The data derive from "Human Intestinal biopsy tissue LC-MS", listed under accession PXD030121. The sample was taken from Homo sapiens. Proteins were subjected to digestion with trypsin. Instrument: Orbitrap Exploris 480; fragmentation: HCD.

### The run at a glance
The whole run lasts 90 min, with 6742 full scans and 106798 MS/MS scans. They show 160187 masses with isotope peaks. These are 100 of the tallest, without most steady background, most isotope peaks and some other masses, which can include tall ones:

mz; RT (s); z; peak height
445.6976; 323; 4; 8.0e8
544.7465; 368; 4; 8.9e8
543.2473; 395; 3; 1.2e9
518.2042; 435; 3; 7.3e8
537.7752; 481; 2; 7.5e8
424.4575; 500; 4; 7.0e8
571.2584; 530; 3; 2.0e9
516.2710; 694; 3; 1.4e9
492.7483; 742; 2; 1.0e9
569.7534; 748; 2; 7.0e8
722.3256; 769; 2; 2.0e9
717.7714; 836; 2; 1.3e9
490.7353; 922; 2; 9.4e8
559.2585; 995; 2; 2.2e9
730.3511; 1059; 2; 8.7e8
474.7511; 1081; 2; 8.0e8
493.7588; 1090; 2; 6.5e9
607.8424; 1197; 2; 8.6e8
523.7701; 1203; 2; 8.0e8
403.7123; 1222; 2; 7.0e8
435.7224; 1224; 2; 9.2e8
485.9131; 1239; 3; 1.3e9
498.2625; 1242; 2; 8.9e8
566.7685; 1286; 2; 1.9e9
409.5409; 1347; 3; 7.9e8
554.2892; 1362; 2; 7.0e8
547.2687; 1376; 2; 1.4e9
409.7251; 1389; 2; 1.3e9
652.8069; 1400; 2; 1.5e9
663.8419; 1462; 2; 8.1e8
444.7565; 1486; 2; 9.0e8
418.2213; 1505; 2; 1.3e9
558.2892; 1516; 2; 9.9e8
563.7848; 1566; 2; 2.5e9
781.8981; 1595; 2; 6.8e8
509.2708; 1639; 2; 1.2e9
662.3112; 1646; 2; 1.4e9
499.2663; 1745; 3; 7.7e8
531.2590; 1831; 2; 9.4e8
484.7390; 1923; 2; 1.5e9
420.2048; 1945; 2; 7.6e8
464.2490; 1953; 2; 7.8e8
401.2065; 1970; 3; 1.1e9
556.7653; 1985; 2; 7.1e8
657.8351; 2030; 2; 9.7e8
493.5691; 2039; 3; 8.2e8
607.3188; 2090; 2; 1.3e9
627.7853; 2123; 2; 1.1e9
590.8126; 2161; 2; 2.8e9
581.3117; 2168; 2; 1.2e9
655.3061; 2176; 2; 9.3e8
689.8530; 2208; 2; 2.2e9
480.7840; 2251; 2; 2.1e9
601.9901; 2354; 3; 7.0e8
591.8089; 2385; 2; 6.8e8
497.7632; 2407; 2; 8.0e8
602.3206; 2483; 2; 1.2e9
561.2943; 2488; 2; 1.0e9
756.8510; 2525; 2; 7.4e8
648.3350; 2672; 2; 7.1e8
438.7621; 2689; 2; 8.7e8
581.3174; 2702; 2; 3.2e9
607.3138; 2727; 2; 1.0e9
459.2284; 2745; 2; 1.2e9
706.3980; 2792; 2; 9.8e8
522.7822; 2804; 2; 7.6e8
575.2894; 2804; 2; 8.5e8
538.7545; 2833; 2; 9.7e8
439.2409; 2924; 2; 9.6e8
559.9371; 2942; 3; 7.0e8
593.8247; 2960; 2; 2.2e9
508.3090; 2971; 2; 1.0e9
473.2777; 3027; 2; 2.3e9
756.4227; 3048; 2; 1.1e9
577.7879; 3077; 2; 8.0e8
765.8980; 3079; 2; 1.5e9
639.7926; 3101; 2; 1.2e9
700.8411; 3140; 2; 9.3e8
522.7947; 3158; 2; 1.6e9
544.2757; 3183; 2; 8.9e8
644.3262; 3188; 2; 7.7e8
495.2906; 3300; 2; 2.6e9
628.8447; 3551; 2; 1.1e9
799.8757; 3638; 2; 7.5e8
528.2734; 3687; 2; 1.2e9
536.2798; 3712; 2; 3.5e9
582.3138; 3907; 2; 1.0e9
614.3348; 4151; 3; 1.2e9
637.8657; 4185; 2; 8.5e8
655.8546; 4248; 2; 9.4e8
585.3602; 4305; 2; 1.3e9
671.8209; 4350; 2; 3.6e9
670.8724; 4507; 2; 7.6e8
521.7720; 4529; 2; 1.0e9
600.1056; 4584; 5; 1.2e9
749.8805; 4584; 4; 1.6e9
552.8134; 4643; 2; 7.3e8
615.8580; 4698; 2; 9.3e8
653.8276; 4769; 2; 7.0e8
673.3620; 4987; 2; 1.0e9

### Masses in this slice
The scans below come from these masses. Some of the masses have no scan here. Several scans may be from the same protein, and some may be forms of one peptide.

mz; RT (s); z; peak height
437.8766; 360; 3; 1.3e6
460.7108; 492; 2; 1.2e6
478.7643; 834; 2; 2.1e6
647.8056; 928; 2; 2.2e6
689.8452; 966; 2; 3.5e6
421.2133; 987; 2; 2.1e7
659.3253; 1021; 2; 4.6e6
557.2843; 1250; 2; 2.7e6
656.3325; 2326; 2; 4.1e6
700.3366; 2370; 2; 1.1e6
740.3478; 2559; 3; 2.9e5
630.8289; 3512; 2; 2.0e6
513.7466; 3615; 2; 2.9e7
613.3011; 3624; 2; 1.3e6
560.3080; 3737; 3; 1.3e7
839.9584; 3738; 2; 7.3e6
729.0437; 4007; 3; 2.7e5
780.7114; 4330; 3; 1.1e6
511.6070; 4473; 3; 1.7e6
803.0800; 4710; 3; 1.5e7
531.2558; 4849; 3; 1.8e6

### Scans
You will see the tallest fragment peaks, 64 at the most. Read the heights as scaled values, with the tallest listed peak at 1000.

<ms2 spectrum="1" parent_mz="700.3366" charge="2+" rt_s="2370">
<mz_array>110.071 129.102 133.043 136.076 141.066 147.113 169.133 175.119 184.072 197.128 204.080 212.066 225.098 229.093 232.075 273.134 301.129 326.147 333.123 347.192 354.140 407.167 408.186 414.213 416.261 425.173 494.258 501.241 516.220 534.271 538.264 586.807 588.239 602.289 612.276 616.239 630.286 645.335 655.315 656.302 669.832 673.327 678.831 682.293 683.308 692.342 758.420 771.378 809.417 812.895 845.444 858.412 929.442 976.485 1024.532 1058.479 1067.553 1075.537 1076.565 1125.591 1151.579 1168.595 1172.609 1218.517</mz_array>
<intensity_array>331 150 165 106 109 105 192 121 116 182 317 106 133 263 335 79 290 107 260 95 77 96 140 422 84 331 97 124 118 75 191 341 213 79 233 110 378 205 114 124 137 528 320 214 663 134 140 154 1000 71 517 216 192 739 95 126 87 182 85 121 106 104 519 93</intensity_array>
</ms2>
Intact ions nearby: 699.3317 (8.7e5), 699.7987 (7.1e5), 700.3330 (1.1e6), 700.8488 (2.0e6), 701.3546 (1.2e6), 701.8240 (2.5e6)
Call: C(+57.02)ATSK(+43.01)PAFFAEK
Estimated confidence: 90%
Not ruled out: none
Protein: Annexin A1 (ANXA1, P04083)
What each peak is: y1-H2O (129.102) | a1 (133.043) | y1 (147.113) | a2 (204.080) | b2 (232.075) | b3 (333.123) | y3 (347.192) | y4 (494.258) | y9++ (534.271) | y7 (809.417) | y9 (1067.553) | y10-NH3 (1151.579) | y10 (1168.595)

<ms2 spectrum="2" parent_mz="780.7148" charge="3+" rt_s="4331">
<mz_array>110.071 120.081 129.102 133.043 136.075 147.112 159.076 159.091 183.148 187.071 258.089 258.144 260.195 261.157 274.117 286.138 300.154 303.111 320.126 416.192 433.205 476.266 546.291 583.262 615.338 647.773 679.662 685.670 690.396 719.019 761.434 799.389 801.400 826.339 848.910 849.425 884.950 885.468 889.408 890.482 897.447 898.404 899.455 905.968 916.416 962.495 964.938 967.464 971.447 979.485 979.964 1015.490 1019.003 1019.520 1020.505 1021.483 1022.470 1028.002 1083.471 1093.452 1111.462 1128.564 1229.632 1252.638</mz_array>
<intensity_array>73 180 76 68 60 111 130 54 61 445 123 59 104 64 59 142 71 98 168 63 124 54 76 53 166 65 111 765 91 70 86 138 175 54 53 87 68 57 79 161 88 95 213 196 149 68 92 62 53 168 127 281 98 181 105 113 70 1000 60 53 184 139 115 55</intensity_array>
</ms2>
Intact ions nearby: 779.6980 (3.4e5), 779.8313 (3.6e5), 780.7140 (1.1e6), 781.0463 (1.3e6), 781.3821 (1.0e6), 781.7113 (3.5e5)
Call: no peptide assigned

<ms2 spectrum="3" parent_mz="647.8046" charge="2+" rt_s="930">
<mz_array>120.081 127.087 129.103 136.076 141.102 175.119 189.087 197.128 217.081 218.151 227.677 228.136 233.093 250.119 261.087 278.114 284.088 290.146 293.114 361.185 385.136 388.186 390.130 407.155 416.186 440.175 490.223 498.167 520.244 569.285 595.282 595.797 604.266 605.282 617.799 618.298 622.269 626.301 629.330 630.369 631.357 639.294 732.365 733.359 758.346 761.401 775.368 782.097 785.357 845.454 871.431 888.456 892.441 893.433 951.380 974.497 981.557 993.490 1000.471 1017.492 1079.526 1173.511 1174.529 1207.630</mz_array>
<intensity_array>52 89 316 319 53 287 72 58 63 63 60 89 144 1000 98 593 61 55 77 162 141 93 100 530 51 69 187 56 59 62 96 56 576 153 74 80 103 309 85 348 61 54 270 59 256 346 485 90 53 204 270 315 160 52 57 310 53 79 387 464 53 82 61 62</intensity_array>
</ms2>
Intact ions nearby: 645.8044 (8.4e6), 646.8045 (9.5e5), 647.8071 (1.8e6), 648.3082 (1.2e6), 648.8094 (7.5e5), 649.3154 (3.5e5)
Call: NYEIK(+43.01)NEADR
Estimated confidence: 90%
Not ruled out: none
Protein: Actin-related protein 2/3 complex subunit 3 (ARPC3, O15145)
What each peak is: imm(Y) (136.076) | y1 (175.119) | a2 (250.119) | b2-NH3 (261.087) | b2 (278.114) | y2 (290.146) | internal YE (293.114) | y3 (361.185) | y6++ (388.186) | b3-NH3 (390.130) | b3 (407.155) | y4 (490.223) | b4 (520.244) | y5 (604.266) | p-NH3++ (639.294) | y6-NH3 (758.346) | y6 (775.368) | y7-NH3 (871.431) | y7 (888.456) | y8-NH3 (1000.471) | y8 (1017.492)

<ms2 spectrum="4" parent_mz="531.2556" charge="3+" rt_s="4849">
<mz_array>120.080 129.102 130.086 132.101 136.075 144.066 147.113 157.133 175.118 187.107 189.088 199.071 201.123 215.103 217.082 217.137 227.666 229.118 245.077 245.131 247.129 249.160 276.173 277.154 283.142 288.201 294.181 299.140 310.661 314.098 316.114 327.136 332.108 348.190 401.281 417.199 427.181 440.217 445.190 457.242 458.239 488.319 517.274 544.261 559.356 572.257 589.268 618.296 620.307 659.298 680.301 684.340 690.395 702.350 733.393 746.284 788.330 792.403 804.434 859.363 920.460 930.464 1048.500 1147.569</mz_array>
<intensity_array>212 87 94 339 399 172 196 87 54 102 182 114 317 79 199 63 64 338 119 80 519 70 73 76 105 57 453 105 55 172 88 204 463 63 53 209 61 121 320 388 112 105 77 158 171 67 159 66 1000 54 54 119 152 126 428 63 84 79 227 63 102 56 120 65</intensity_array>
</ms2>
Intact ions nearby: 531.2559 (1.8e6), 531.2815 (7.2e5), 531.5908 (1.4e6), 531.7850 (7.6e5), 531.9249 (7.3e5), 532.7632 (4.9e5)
Call: DTDIVDEAIYYFK
Estimated confidence: 99%
Not ruled out: none
Protein: Actin-related protein 2/3 complex subunit 3 (ARPC3, O15145)
What each peak is: imm(F) (120.080) | y1-H2O (129.102) | y1-NH3 (130.086) | imm(Y) (136.075) | y1 (147.113) | internal VD-CO (187.107) | a2 (189.088) | b2-H2O (199.071) | internal DI-CO (201.123) | internal VD (215.103) | b2 (217.082) | internal DI (229.118) | internal DE (245.077) | y2-H2O (276.173) | y2-NH3 (277.154) | y2 (294.181) | internal YY-CO (299.140) | y4++ (310.661) | b3-H2O (314.098) | internal DEA (316.114) | internal YY (327.136) | b3 (332.108) | internal AIY (348.190) | a4 (417.199) | b4-H2O (427.181) | y3-NH3 (440.217) | b4 (445.190) | y3 (457.242) | y7-H2O++ (458.239) | b5 (544.261) | y4 (620.307) | y5 (733.393) | b7 (788.330) | y6 (804.434) | b8 (859.363) | y8 (1048.500) | y9 (1147.569)

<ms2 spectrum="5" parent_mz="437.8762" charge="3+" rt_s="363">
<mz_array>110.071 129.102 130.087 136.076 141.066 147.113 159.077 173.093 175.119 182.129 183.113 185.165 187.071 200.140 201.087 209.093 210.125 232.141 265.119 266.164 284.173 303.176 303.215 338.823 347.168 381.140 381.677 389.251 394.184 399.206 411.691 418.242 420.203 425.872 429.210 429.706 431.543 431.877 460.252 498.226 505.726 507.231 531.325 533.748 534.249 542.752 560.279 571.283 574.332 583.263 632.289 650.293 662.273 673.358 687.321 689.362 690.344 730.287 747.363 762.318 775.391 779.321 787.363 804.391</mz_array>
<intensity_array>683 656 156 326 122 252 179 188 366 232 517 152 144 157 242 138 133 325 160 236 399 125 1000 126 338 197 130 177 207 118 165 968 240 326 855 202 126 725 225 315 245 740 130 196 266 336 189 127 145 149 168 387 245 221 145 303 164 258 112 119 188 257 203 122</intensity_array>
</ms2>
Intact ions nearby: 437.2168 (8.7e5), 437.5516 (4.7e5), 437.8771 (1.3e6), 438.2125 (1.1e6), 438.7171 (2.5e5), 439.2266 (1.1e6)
Call: QVAPEHHNDHK
Estimated confidence: 99%
Not ruled out: none
Protein: Cytoplasmic aconitate hydratase (ACO1, P21399)
What each peak is: imm(H) (110.071) | y1-H2O (129.102) | y1-NH3 (130.087) | y1 (147.113) | a2 (200.140) | b2-H2O (210.125) | y2-H2O (266.164) | y2 (284.173) | y6++ (394.184) | p-H2O+++ (431.877) | y8-H2O++ (498.226) | b9-H2O++ (505.726) | y8++ (507.231) | y9-H2O++ (533.748) | y9++ (542.752) | b10++ (583.263) | y5-H2O (632.289) | y6 (787.363)

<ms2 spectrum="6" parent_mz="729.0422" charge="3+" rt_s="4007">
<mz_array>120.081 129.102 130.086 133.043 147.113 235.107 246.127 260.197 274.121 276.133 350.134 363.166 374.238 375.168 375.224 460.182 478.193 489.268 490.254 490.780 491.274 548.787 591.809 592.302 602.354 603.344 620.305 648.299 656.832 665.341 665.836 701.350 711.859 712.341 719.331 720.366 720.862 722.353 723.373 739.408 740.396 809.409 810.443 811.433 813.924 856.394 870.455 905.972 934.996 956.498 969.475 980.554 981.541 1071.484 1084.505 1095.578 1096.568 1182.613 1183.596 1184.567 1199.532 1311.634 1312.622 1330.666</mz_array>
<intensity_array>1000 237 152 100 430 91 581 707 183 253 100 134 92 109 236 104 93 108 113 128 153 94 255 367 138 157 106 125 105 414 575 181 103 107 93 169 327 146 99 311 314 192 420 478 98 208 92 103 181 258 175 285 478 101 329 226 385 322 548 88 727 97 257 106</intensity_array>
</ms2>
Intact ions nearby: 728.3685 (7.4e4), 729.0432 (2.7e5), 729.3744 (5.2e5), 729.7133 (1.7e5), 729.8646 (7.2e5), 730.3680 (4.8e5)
Call: C(+57.02)LTAIVKC(+57.02)ATSK(+43.01)PAFFAEK
Estimated confidence: 25%
Not ruled out: C(+57.02)LTAIVK(+43.01)C(+57.02)ATSKPAFFAEK (prob. 15%)
Too few site-determining ions to place the modification firmly.
Protein: Annexin A1 (ANXA1, P04083), if the peptide is right
What each peak is, taking the likeliest candidate: imm(F) (120.081) | y1-H2O (129.102) | y1-NH3 (130.086) | a1 (133.043) | y1 (147.113) | a2 (246.127) | b2 (274.121) | b3 (375.168) | p-NH3+++ (723.373) | y7 (809.409) | y14++ (813.924) | y15++ (870.455) | y16++ (905.972) | y17++ (956.498)

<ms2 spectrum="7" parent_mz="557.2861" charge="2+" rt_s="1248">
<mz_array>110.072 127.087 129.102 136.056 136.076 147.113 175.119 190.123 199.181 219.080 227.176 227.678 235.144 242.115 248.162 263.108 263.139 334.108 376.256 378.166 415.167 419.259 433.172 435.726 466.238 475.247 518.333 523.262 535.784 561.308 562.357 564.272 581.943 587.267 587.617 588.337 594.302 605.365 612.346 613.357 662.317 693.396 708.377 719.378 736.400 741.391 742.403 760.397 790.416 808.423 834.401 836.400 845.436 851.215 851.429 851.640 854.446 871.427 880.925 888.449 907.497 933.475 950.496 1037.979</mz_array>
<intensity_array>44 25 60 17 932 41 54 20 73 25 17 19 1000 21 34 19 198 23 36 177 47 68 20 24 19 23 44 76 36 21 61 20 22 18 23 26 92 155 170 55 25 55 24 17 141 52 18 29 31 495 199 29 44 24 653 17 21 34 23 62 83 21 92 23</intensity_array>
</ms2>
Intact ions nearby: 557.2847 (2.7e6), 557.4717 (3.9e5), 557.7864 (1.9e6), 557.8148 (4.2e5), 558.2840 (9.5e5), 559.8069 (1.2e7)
Call: YVDMSVK(+43.01)TK
Estimated confidence: 90%
Not ruled out: none
Protein: ATP synthase peripheral stalk subunit OSCP, mitochondrial (ATP5PO, P48047)
What each peak is: y1-H2O (129.102) | imm(Y) (136.076) | y1 (147.113) | internal MS (219.080) | a2 (235.144) | y2 (248.162) | b2 (263.139) | internal DMS (334.108) | b3 (378.166) | y3 (419.259) | internal VDMS (433.172) | y4 (518.333) | y5-NH3 (588.337) | y5 (605.365) | y6-NH3 (719.378) | y6 (736.400) | y7-NH3 (834.401) | y7 (851.429) | y8-NH3 (933.475) | y8 (950.496)

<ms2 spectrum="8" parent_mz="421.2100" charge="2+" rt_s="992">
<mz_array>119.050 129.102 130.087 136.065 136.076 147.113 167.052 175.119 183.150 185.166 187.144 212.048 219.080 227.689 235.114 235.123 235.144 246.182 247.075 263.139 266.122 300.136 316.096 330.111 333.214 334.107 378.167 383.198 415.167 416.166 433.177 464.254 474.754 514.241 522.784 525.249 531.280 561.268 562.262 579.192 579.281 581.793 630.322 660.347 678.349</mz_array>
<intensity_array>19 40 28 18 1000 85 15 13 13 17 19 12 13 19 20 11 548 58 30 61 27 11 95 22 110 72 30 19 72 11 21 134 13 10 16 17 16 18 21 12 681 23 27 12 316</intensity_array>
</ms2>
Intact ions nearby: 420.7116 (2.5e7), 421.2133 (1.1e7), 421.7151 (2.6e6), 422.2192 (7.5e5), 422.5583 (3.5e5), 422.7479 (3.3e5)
Compared with scan 7, this peptide measures about 272.15 Da lighter. Recurring here: that scan's b2, b3 and y1. Shifted by that mass: scan 7's y4 to 246.182 (y2 here), y5 to 333.214 (y3 here), y6 to 464.254 (y4 here), y7 to 579.281 (y5 here), y8 to 678.349 (y6 here).
Call: YVDMSVK
Estimated confidence: 99%
Not ruled out: none
Protein: ATP synthase peripheral stalk subunit OSCP, mitochondrial (ATP5PO, P48047)
What each peak is: y1-H2O (129.102) | y1-NH3 (130.087) | imm(Y) (136.076) | y1 (147.113) | internal MS (219.080) | a2 (235.144) | y2 (246.182) | internal DM (247.075) | b2 (263.139) | internal DMS-H2O (316.096) | y3 (333.214) | internal DMS (334.107) | b3 (378.167) | internal VDMS (433.177) | y4 (464.254) | y5-H2O (561.268) | y5 (579.281) | y6 (678.349)

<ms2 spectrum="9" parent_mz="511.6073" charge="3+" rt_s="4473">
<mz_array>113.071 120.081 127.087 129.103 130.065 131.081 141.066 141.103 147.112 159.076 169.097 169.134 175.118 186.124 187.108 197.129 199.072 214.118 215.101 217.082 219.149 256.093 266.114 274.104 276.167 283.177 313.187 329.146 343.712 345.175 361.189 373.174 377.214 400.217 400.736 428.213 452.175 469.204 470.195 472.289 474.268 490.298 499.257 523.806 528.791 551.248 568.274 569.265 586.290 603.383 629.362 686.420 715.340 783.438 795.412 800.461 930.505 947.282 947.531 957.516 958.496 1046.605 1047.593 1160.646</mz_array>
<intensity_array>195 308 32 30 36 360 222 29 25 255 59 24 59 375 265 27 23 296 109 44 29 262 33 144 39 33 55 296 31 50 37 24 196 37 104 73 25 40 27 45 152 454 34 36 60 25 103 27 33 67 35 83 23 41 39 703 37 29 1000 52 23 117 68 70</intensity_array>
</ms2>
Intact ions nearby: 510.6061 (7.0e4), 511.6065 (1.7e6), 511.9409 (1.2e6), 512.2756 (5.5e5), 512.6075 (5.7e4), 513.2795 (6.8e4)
Call: GTDVNVFNT(-18.01)ILTTR
Estimated confidence: 90%
Not ruled out: none
Protein: Annexin A1 (ANXA1, P04083)
What each peak is: imm(F) (120.081) | a2 (131.081) | b2-H2O (141.066) | b2 (159.076) | internal T(-18.01)I-CO (169.134) | y1 (175.118) | internal VN-CO (186.124) | internal DV-CO (187.108) | internal T(-18.01)I (197.129) | internal TD-H2O (199.072) | internal VN (214.118) | internal DV (215.101) | internal TD (217.082) | b3-H2O (256.093) | b3 (274.104) | y2 (276.167) | internal VNV (313.187) | internal DVN (329.146) | y6++ (343.712) | a4 (345.175) | internal NVF (361.189) | b4 (373.174) | y3 (377.214) | y7++ (400.736) | internal DVNV (428.213) | b5-H2O (469.204) | b5-NH3 (470.195) | y4-H2O (472.289) | y8++ (474.268) | y4 (490.298) | y9++ (523.806) | b6-H2O (568.274) | b6-NH3 (569.265) | b6 (586.290) | y5 (603.383) | y6 (686.420) | b7-H2O (715.340) | y7-NH3 (783.438) | y7 (800.461) | y8-NH3 (930.505) | y8 (947.531) | y9 (1046.605) | y10 (1160.646)

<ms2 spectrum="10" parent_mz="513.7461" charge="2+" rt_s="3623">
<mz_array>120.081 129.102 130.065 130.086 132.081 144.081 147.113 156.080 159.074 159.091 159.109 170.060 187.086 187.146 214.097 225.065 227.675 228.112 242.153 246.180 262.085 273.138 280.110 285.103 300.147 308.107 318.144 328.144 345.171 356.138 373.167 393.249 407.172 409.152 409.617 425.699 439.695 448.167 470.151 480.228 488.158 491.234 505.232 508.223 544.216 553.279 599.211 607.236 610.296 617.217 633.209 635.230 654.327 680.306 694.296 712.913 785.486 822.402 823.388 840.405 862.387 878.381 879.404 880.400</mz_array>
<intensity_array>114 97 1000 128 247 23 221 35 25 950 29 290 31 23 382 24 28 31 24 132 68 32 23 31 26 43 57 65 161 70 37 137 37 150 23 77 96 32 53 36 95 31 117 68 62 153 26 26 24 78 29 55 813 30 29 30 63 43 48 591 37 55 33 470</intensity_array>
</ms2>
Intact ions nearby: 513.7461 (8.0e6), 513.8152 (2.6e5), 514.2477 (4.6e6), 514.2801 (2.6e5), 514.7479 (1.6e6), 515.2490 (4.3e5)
Call: WWTC(+57.02)FVK
Estimated confidence: 99%
Not ruled out: none
Protein: Actin-related protein 2/3 complex subunit 3 (ARPC3, O15145)
What each peak is: imm(F) (120.081) | y1-H2O (129.102) | y1-NH3 (130.086) | y1 (147.113) | imm(W) (159.091) | y2 (246.180) | internal TC(+57.02) (262.085) | internal C(+57.02)F-CO (280.110) | internal C(+57.02)F (308.107) | a2 (345.171) | b2 (373.167) | y3 (393.249) | internal C(+57.02)FV (407.172) | internal TC(+57.02)F (409.152) | internal WTC(+57.02) (448.167) | p-NH3++ (505.232) | internal TC(+57.02)FV (508.223) | y4 (553.279) | y5 (654.327) | y6-H2O (822.402) | y6 (840.405)

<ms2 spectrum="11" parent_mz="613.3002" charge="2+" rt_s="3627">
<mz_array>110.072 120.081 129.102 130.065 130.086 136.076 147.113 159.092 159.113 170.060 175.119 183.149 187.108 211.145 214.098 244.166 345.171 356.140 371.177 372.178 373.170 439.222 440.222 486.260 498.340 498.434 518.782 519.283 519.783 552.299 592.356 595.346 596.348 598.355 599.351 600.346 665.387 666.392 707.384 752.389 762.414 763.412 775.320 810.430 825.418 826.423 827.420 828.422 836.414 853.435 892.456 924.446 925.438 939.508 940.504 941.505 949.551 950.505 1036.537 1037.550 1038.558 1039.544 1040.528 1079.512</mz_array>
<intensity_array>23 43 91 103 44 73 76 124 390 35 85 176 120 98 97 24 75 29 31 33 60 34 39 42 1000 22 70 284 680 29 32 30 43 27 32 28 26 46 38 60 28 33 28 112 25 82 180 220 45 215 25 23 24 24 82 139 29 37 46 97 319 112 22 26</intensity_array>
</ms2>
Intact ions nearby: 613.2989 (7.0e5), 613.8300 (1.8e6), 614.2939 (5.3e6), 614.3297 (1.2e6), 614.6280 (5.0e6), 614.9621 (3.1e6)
Call: WWTC(+57.02)FVK(+43.01)R
Estimated confidence: 40%
Not ruled out: none
Protein: Actin-related protein 2/3 complex subunit 3 (ARPC3, O15145), if the peptide is right
What each peak is: imm(F) (120.081) | imm(W) (159.092) | y1 (175.119) | a2 (345.171) | b2 (373.170) | y4 (592.356) | y5 (752.389) | y6-NH3 (836.414) | y6 (853.435)

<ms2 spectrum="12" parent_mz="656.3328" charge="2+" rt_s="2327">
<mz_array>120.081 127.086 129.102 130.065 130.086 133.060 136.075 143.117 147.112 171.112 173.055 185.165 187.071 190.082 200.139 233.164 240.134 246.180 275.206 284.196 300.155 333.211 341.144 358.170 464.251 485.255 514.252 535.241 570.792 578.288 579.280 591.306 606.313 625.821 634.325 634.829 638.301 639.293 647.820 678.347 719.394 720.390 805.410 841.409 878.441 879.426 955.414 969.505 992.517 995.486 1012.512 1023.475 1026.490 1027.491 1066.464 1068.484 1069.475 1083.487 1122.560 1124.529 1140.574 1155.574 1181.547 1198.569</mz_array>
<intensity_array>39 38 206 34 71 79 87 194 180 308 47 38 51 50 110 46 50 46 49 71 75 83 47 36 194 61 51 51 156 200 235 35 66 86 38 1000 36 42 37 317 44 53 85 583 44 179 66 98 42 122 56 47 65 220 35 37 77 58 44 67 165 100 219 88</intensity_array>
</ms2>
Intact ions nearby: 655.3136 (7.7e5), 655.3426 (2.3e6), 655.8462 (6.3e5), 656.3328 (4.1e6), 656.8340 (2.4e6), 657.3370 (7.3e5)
Relative to scan 8, the neutral mass is about 470.25 Da heavier. Shared peaks include scan 8's y1, y2, y3, y4, y5 and y6.
Call: IGEK(+43.01)YVDMSVK
Estimated confidence: 90%
Not ruled out: none
Protein: ATP synthase peripheral stalk subunit OSCP, mitochondrial (ATP5PO, P48047)
What each peak is: y1-H2O (129.102) | y1-NH3 (130.086) | imm(Y) (136.075) | a2 (143.117) | y1 (147.112) | b2 (171.112) | internal GE (187.071) | y2 (246.180) | b3 (300.155) | y3 (333.211) | internal GEK(+43.01) (358.170) | y4 (464.251) | y5 (579.280) | b5 (634.325) | p-NH3++ (647.820) | y6 (678.347) | y7 (841.409) | y8-NH3 (995.486) | y8 (1012.512) | y9-NH3 (1124.529) | y10-NH3 (1181.547) | y10 (1198.569)

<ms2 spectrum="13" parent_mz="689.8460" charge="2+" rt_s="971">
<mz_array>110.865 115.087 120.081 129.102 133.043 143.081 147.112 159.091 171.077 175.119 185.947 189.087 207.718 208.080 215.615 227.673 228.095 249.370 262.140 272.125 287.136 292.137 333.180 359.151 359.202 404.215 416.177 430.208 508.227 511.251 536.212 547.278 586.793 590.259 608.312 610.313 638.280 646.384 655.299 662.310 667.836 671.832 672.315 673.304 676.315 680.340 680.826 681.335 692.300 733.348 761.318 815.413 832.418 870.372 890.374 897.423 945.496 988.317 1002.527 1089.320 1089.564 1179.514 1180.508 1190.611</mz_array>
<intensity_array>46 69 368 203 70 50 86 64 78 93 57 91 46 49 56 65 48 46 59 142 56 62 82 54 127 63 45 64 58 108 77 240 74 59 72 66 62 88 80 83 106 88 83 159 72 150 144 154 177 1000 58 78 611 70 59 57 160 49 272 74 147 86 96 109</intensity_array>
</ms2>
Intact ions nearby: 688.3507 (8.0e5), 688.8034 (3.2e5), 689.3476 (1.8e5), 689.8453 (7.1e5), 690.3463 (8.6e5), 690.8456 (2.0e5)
Call: STTSGLVGESTPSR
Estimated confidence: 99%
Not ruled out: none
Protein: Mucin-12 (MUC12, Q9UKN1)
What each peak is: b2-H2O (171.077) | y1 (175.119) | b2 (189.087) | a3 (262.140) | b3-H2O (272.125) | b4-H2O (359.151) | y3 (359.202) | b5-H2O (416.177) | b6 (547.278) | y12-H2O++ (586.793) | y6 (676.315) | p-H2O++ (680.826) | p-NH3++ (681.335) | y7 (733.348) | b9 (832.418) | y9 (945.496) | y10 (1002.527) | y11 (1089.564) | y12 (1190.611)

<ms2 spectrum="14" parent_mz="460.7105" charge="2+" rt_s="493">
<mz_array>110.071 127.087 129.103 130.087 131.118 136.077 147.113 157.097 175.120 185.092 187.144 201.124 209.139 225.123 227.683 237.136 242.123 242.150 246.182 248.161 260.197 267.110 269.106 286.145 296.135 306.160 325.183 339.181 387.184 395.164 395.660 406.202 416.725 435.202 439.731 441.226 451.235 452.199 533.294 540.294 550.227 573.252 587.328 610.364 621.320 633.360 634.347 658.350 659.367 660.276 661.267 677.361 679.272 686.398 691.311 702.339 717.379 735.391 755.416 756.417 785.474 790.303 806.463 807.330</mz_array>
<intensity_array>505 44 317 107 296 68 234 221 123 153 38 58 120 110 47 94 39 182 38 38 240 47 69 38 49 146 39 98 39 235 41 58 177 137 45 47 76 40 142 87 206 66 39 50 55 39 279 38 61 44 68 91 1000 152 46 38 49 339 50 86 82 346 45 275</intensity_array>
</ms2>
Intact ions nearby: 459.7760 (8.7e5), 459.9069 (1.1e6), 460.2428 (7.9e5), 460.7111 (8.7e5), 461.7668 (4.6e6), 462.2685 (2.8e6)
Call: LQEDEMR
Estimated confidence: 95%
Not ruled out: none
Protein: UBX domain-containing protein 1 (UBXN1, Q04323)
What each peak is: y1 (175.120) | b2-NH3 (225.123) | b2 (242.150) | y2 (306.160) | y6-H2O++ (395.164) | y6-NH3++ (395.660) | y3 (435.202) | p-NH3++ (452.199) | y4 (550.227) | y5-H2O (661.267) | y5 (679.272) | y6-NH3 (790.303) | y6 (807.330)

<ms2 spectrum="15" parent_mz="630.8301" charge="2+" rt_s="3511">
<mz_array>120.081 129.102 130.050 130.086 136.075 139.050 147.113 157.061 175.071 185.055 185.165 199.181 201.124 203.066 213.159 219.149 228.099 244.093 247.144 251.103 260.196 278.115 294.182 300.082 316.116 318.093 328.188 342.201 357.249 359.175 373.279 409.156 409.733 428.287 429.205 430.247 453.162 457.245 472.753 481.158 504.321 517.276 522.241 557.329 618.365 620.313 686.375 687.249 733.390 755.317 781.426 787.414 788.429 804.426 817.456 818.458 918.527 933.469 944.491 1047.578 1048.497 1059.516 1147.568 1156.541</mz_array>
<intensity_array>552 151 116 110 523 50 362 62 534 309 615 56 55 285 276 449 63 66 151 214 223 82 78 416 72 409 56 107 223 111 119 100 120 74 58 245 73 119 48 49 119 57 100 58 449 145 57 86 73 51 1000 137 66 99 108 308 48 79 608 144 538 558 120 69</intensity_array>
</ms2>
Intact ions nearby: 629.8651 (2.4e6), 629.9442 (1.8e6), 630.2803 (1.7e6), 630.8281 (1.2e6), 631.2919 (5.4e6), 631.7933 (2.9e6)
Relative to scan 4, the neutral mass is about 331.10 Da lighter. Shared peaks include scan 4's y1, y2, y3, y4, y5, y8 and y9. Shifted by that mass: scan 4's b5 to 213.159 (b2 here).
Call: IVDEAIYYFK
Estimated confidence: 99%
Not ruled out: none
Protein: Actin-related protein 2/3 complex subunit 3 (ARPC3, O15145)
What each peak is: imm(F) (120.081) | y1-H2O (129.102) | y1-NH3 (130.086) | imm(Y) (136.075) | y1 (147.113) | a2 (185.165) | b2 (213.159) | y2 (294.182) | internal DEA (316.116) | b3 (328.188) | y3 (457.245) | y4 (620.313) | y5 (733.390) | y6-NH3 (787.414) | b7 (804.426) | y7 (933.469) | y8 (1048.497) | y9 (1147.568)

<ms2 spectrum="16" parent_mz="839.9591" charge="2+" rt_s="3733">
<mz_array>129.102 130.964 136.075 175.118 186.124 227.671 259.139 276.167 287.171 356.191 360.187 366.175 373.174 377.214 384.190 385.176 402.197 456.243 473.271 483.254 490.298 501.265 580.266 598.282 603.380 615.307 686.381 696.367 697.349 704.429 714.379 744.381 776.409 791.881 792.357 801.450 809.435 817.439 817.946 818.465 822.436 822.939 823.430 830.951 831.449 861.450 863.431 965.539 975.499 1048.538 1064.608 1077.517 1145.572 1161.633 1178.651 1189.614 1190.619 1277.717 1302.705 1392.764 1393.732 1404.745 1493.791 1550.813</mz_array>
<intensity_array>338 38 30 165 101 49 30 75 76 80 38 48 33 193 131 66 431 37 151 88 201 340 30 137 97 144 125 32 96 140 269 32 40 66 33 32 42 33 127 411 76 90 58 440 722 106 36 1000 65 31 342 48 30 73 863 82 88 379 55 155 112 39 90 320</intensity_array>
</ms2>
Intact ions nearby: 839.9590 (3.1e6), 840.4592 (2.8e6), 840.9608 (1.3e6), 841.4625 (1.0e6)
Relative to scan 9, the neutral mass is about 146.10 Da heavier. Shared peaks include scan 9's y1, y2, y3, y4 and y5.
Call: KGTDVNVFNTILTTR
Estimated confidence: 99%
Not ruled out: none
Protein: Annexin A1 (ANXA1, P04083)
What each peak is: y1 (175.118) | b2 (186.124) | y2-NH3 (259.139) | y2 (276.167) | b3 (287.171) | y3-NH3 (360.187) | internal GTDV (373.174) | y3 (377.214) | b4-H2O (384.190) | b4-NH3 (385.176) | b4 (402.197) | y4-NH3 (473.271) | b5-H2O (483.254) | y4 (490.298) | b5 (501.265) | b6-NH3 (598.282) | y5 (603.380) | b6 (615.307) | a7 (686.381) | b7-H2O (696.367) | b7-NH3 (697.349) | y6 (704.429) | b7 (714.379) | b14-NH3++ (744.381) | y7-NH3 (801.450) | y7 (818.465) | p-H2O++ (830.951) | p-NH3++ (831.449) | b8 (861.450) | y8 (965.539) | y9 (1064.608) | y10-NH3 (1161.633) | y10 (1178.651) | b11 (1189.614) | b11 iso1 (1190.619) | y11 (1277.717) | b12 (1302.705) | y13 (1493.791) | y14 (1550.813)

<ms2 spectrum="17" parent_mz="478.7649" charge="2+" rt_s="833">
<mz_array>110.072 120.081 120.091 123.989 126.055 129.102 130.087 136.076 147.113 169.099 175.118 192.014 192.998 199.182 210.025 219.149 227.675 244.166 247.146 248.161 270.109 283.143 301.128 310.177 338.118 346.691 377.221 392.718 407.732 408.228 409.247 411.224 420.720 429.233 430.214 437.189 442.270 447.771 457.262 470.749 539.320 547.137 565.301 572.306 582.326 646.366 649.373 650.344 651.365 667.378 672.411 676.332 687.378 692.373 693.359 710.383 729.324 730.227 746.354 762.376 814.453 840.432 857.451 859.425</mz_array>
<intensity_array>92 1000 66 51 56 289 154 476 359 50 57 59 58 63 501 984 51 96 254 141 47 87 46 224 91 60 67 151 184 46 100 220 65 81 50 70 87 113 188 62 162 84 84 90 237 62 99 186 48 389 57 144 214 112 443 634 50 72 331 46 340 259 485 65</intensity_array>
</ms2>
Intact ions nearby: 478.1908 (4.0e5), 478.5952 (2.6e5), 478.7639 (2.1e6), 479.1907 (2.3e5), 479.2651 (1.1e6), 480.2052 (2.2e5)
Call: VFQK(+43.01)YTK
Estimated confidence: 90%
Not ruled out: none
Protein: Annexin A1 (ANXA1, P04083)
What each peak is: imm(F) (120.081) | y1-H2O (129.102) | y1-NH3 (130.087) | imm(Y) (136.076) | y1 (147.113) | a2 (219.149) | b2 (247.146) | y2 (248.161) | y5-H2O++ (346.691) | y3 (411.224) | y6-NH3++ (420.720) | y6++ (429.233) | y4-NH3 (565.301) | y4 (582.326) | y5-H2O (692.373) | y5-NH3 (693.359) | y5 (710.383) | y6-NH3 (840.432) | y6 (857.451)

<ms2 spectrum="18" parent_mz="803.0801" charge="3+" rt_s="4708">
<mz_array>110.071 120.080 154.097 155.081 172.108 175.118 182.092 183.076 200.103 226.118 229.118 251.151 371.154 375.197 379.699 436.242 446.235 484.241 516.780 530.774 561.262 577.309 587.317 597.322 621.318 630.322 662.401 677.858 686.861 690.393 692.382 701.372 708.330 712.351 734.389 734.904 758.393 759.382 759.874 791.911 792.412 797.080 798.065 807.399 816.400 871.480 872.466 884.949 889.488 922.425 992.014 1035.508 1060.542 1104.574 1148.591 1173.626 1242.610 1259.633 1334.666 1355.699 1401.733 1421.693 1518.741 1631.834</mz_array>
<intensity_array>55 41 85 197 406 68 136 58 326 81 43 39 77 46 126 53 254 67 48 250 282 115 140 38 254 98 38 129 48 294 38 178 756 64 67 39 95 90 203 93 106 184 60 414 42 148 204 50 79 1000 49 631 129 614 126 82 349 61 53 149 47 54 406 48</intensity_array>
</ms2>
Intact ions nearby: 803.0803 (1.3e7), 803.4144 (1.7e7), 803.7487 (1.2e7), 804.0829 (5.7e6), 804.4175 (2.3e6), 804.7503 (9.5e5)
Call: QAPQTIHLPSGEILDVFDAAER
Estimated confidence: 99%
Not ruled out: none
Protein: Cytoplasmic aconitate hydratase (ACO1, P21399)
What each peak is: imm(H) (110.071) | imm(F) (120.080) | a2 (172.108) | y1 (175.118) | b2-H2O (182.092) | b2-NH3 (183.076) | b2 (200.103) | internal PQ (226.118) | internal LD (229.118) | internal IH (251.151) | internal PSGE (371.154) | y3 (375.197) | b7-H2O++ (379.699) | b8-H2O++ (436.242) | y4 (446.235) | internal PSGEI (484.241) | y5 (561.262) | internal PQTIH (577.309) | internal PSGEIL (597.322) | b12-H2O++ (621.318) | b12++ (630.322) | b13-H2O++ (677.858) | b13++ (686.861) | internal PQTIHL (690.393) | y6 (708.330) | b7-H2O (758.393) | b7-NH3 (759.382) | y14++ (759.874) | b15-H2O++ (791.911) | b15-NH3++ (792.412) | p-H2O+++ (797.080) | y7 (807.399) | b8-H2O (871.480) | b8-NH3 (872.466) | y16++ (884.949) | b8 (889.488) | y8 (922.425) | y18++ (992.014) | y9 (1035.508) | y20++ (1104.574) | y10 (1148.591) | b12-NH3 (1242.610) | b12 (1259.633) | y12 (1334.666) | b13-NH3 (1355.699) | y13 (1421.693) | y14 (1518.741) | y15 (1631.834)

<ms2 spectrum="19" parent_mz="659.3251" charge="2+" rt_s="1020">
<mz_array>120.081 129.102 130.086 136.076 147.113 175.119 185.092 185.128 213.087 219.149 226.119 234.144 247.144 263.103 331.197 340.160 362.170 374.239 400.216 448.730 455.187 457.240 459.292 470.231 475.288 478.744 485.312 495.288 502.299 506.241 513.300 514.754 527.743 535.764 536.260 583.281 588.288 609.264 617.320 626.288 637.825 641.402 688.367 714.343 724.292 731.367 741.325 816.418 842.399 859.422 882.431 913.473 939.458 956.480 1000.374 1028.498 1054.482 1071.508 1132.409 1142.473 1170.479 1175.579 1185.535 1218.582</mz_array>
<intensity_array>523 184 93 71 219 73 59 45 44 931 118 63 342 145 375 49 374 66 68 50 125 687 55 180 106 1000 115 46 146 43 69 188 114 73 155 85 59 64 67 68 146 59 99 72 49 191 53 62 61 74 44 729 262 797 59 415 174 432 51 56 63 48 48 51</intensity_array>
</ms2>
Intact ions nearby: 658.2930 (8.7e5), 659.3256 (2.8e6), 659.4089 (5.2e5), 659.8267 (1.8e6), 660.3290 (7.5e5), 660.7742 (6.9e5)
Call: VFDPQNDK(+43.01)PSK
Estimated confidence: 90%
Not ruled out: none
Protein: Actin-related protein 2/3 complex subunit 3 (ARPC3, O15145)
What each peak is: imm(F) (120.081) | y1-H2O (129.102) | y1-NH3 (130.086) | y1 (147.113) | internal PS (185.092) | internal DP (213.087) | a2 (219.149) | internal PQ (226.119) | y2 (234.144) | b2 (247.144) | internal FD (263.103) | y3 (331.197) | internal PQN (340.160) | b3 (362.170) | internal DPQN (455.187) | y8-NH3++ (470.231) | y8++ (478.744) | y4 (502.299) | y9-NH3++ (527.743) | y9++ (536.260) | y5 (617.320) | internal PQNDK(+43.01) (626.288) | y6-NH3 (714.343) | y6 (731.367) | y7-NH3 (842.399) | y7 (859.422) | y8-NH3 (939.458) | y8 (956.480) | y9-NH3 (1054.482) | y9 (1071.508) | y10 (1218.582)

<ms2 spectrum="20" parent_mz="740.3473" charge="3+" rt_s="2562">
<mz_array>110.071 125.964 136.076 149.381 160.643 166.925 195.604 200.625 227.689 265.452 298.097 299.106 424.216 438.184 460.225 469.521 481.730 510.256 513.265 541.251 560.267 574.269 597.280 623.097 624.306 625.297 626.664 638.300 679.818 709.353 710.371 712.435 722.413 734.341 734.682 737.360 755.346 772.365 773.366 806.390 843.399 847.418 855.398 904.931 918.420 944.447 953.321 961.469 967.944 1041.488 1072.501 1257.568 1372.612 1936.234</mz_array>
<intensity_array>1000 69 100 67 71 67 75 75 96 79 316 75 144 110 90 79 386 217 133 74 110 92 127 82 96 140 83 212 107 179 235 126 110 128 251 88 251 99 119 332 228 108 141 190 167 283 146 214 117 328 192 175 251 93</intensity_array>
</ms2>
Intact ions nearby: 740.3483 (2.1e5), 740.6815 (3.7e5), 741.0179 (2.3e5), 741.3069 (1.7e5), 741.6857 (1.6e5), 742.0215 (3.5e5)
Call: HC(+57.02)ISVIHDGQQTAFDFTSR
Estimated confidence: 99%
Not ruled out: none
Protein: LLGL scribble cell polarity complex component 2 (LLGL2, Q6P1M3)
What each peak is: imm(H) (110.071) | b2 (298.097) | b7++ (424.216) | internal C(+57.02)ISV (460.225) | b8++ (481.730) | b10++ (574.269) | b5 (597.280) | y5 (625.297) | b11++ (638.300) | b12-H2O++ (679.818) | b6 (710.371) | p-H2O+++ (734.341) | p-NH3+++ (734.682) | y13++ (755.346) | y6 (772.365) | y7 (843.399) | b7 (847.418) | b15++ (855.398) | y16++ (904.931) | y8 (944.447) | y17++ (961.469) | y18++ (1041.488) | y9 (1072.501) | y11 (1257.568) | y12 (1372.612)

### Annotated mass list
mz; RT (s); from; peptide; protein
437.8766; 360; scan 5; QVAPEHHNDHK; ACO1
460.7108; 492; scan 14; LQEDEMR; UBXN1
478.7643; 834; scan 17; VFQK(+43.01)YTK; ANXA1
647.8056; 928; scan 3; NYEIK(+43.01)NEADR; ARPC3
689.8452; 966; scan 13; STTSGLVGESTPSR; MUC12
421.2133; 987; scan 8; YVDMSVK; ATP5PO
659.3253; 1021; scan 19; VFDPQNDK(+43.01)PSK; ARPC3
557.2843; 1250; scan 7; YVDMSVK(+43.01)TK; ATP5PO
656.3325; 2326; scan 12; IGEK(+43.01)YVDMSVK; ATP5PO
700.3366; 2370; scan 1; C(+57.02)ATSK(+43.01)PAFFAEK; ANXA1
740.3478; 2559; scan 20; HC(+57.02)ISVIHDGQQTAFDFTSR; LLGL2
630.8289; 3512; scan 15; IVDEAIYYFK; ARPC3
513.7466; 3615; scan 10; WWTC(+57.02)FVK; ARPC3
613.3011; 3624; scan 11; WWTC(+57.02)FVK(+43.01)R (only a guess); ARPC3, if the peptide is right
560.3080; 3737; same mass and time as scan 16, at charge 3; KGTDVNVFNTILTTR; ANXA1
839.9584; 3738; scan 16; KGTDVNVFNTILTTR; ANXA1
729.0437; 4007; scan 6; C(+57.02)LTAIVKC(+57.02)ATSK(+43.01)PAFFAEK (only a guess); ANXA1, if the peptide is right
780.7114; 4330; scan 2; unlabelled; -
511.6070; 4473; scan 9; GTDVNVFNT(-18.01)ILTTR; ANXA1
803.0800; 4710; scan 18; QAPQTIHLPSGEILDVFDAAER; ACO1
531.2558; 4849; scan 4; DTDIVDEAIYYFK; ARPC3

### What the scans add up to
- Scans 1, 9, 16 and 17: 4 peptides of Annexin A1 (ANXA1, P04083). These scans cover residues 214-228, 236-242 and 270-281 of its 346 residues. Scan 6 may belong here too.
- Scans 3, 4, 10, 15 and 19: 5 peptides of Actin-related protein 2/3 complex subunit 3 (ARPC3, O15145). These scans cover residues 38-50, 57-66 and 148-165 of its 178 residues. Scan 11 may belong here too.
- Scans 5 and 18: 2 peptides of Cytoplasmic aconitate hydratase (ACO1, P21399). These scans cover residues 403-413 and 737-758 of its 889 residues.
- Scans 7, 8 and 12: 3 peptides of ATP synthase peripheral stalk subunit OSCP, mitochondrial (ATP5PO, P48047). These scans cover residues 189-201 of its 213 residues.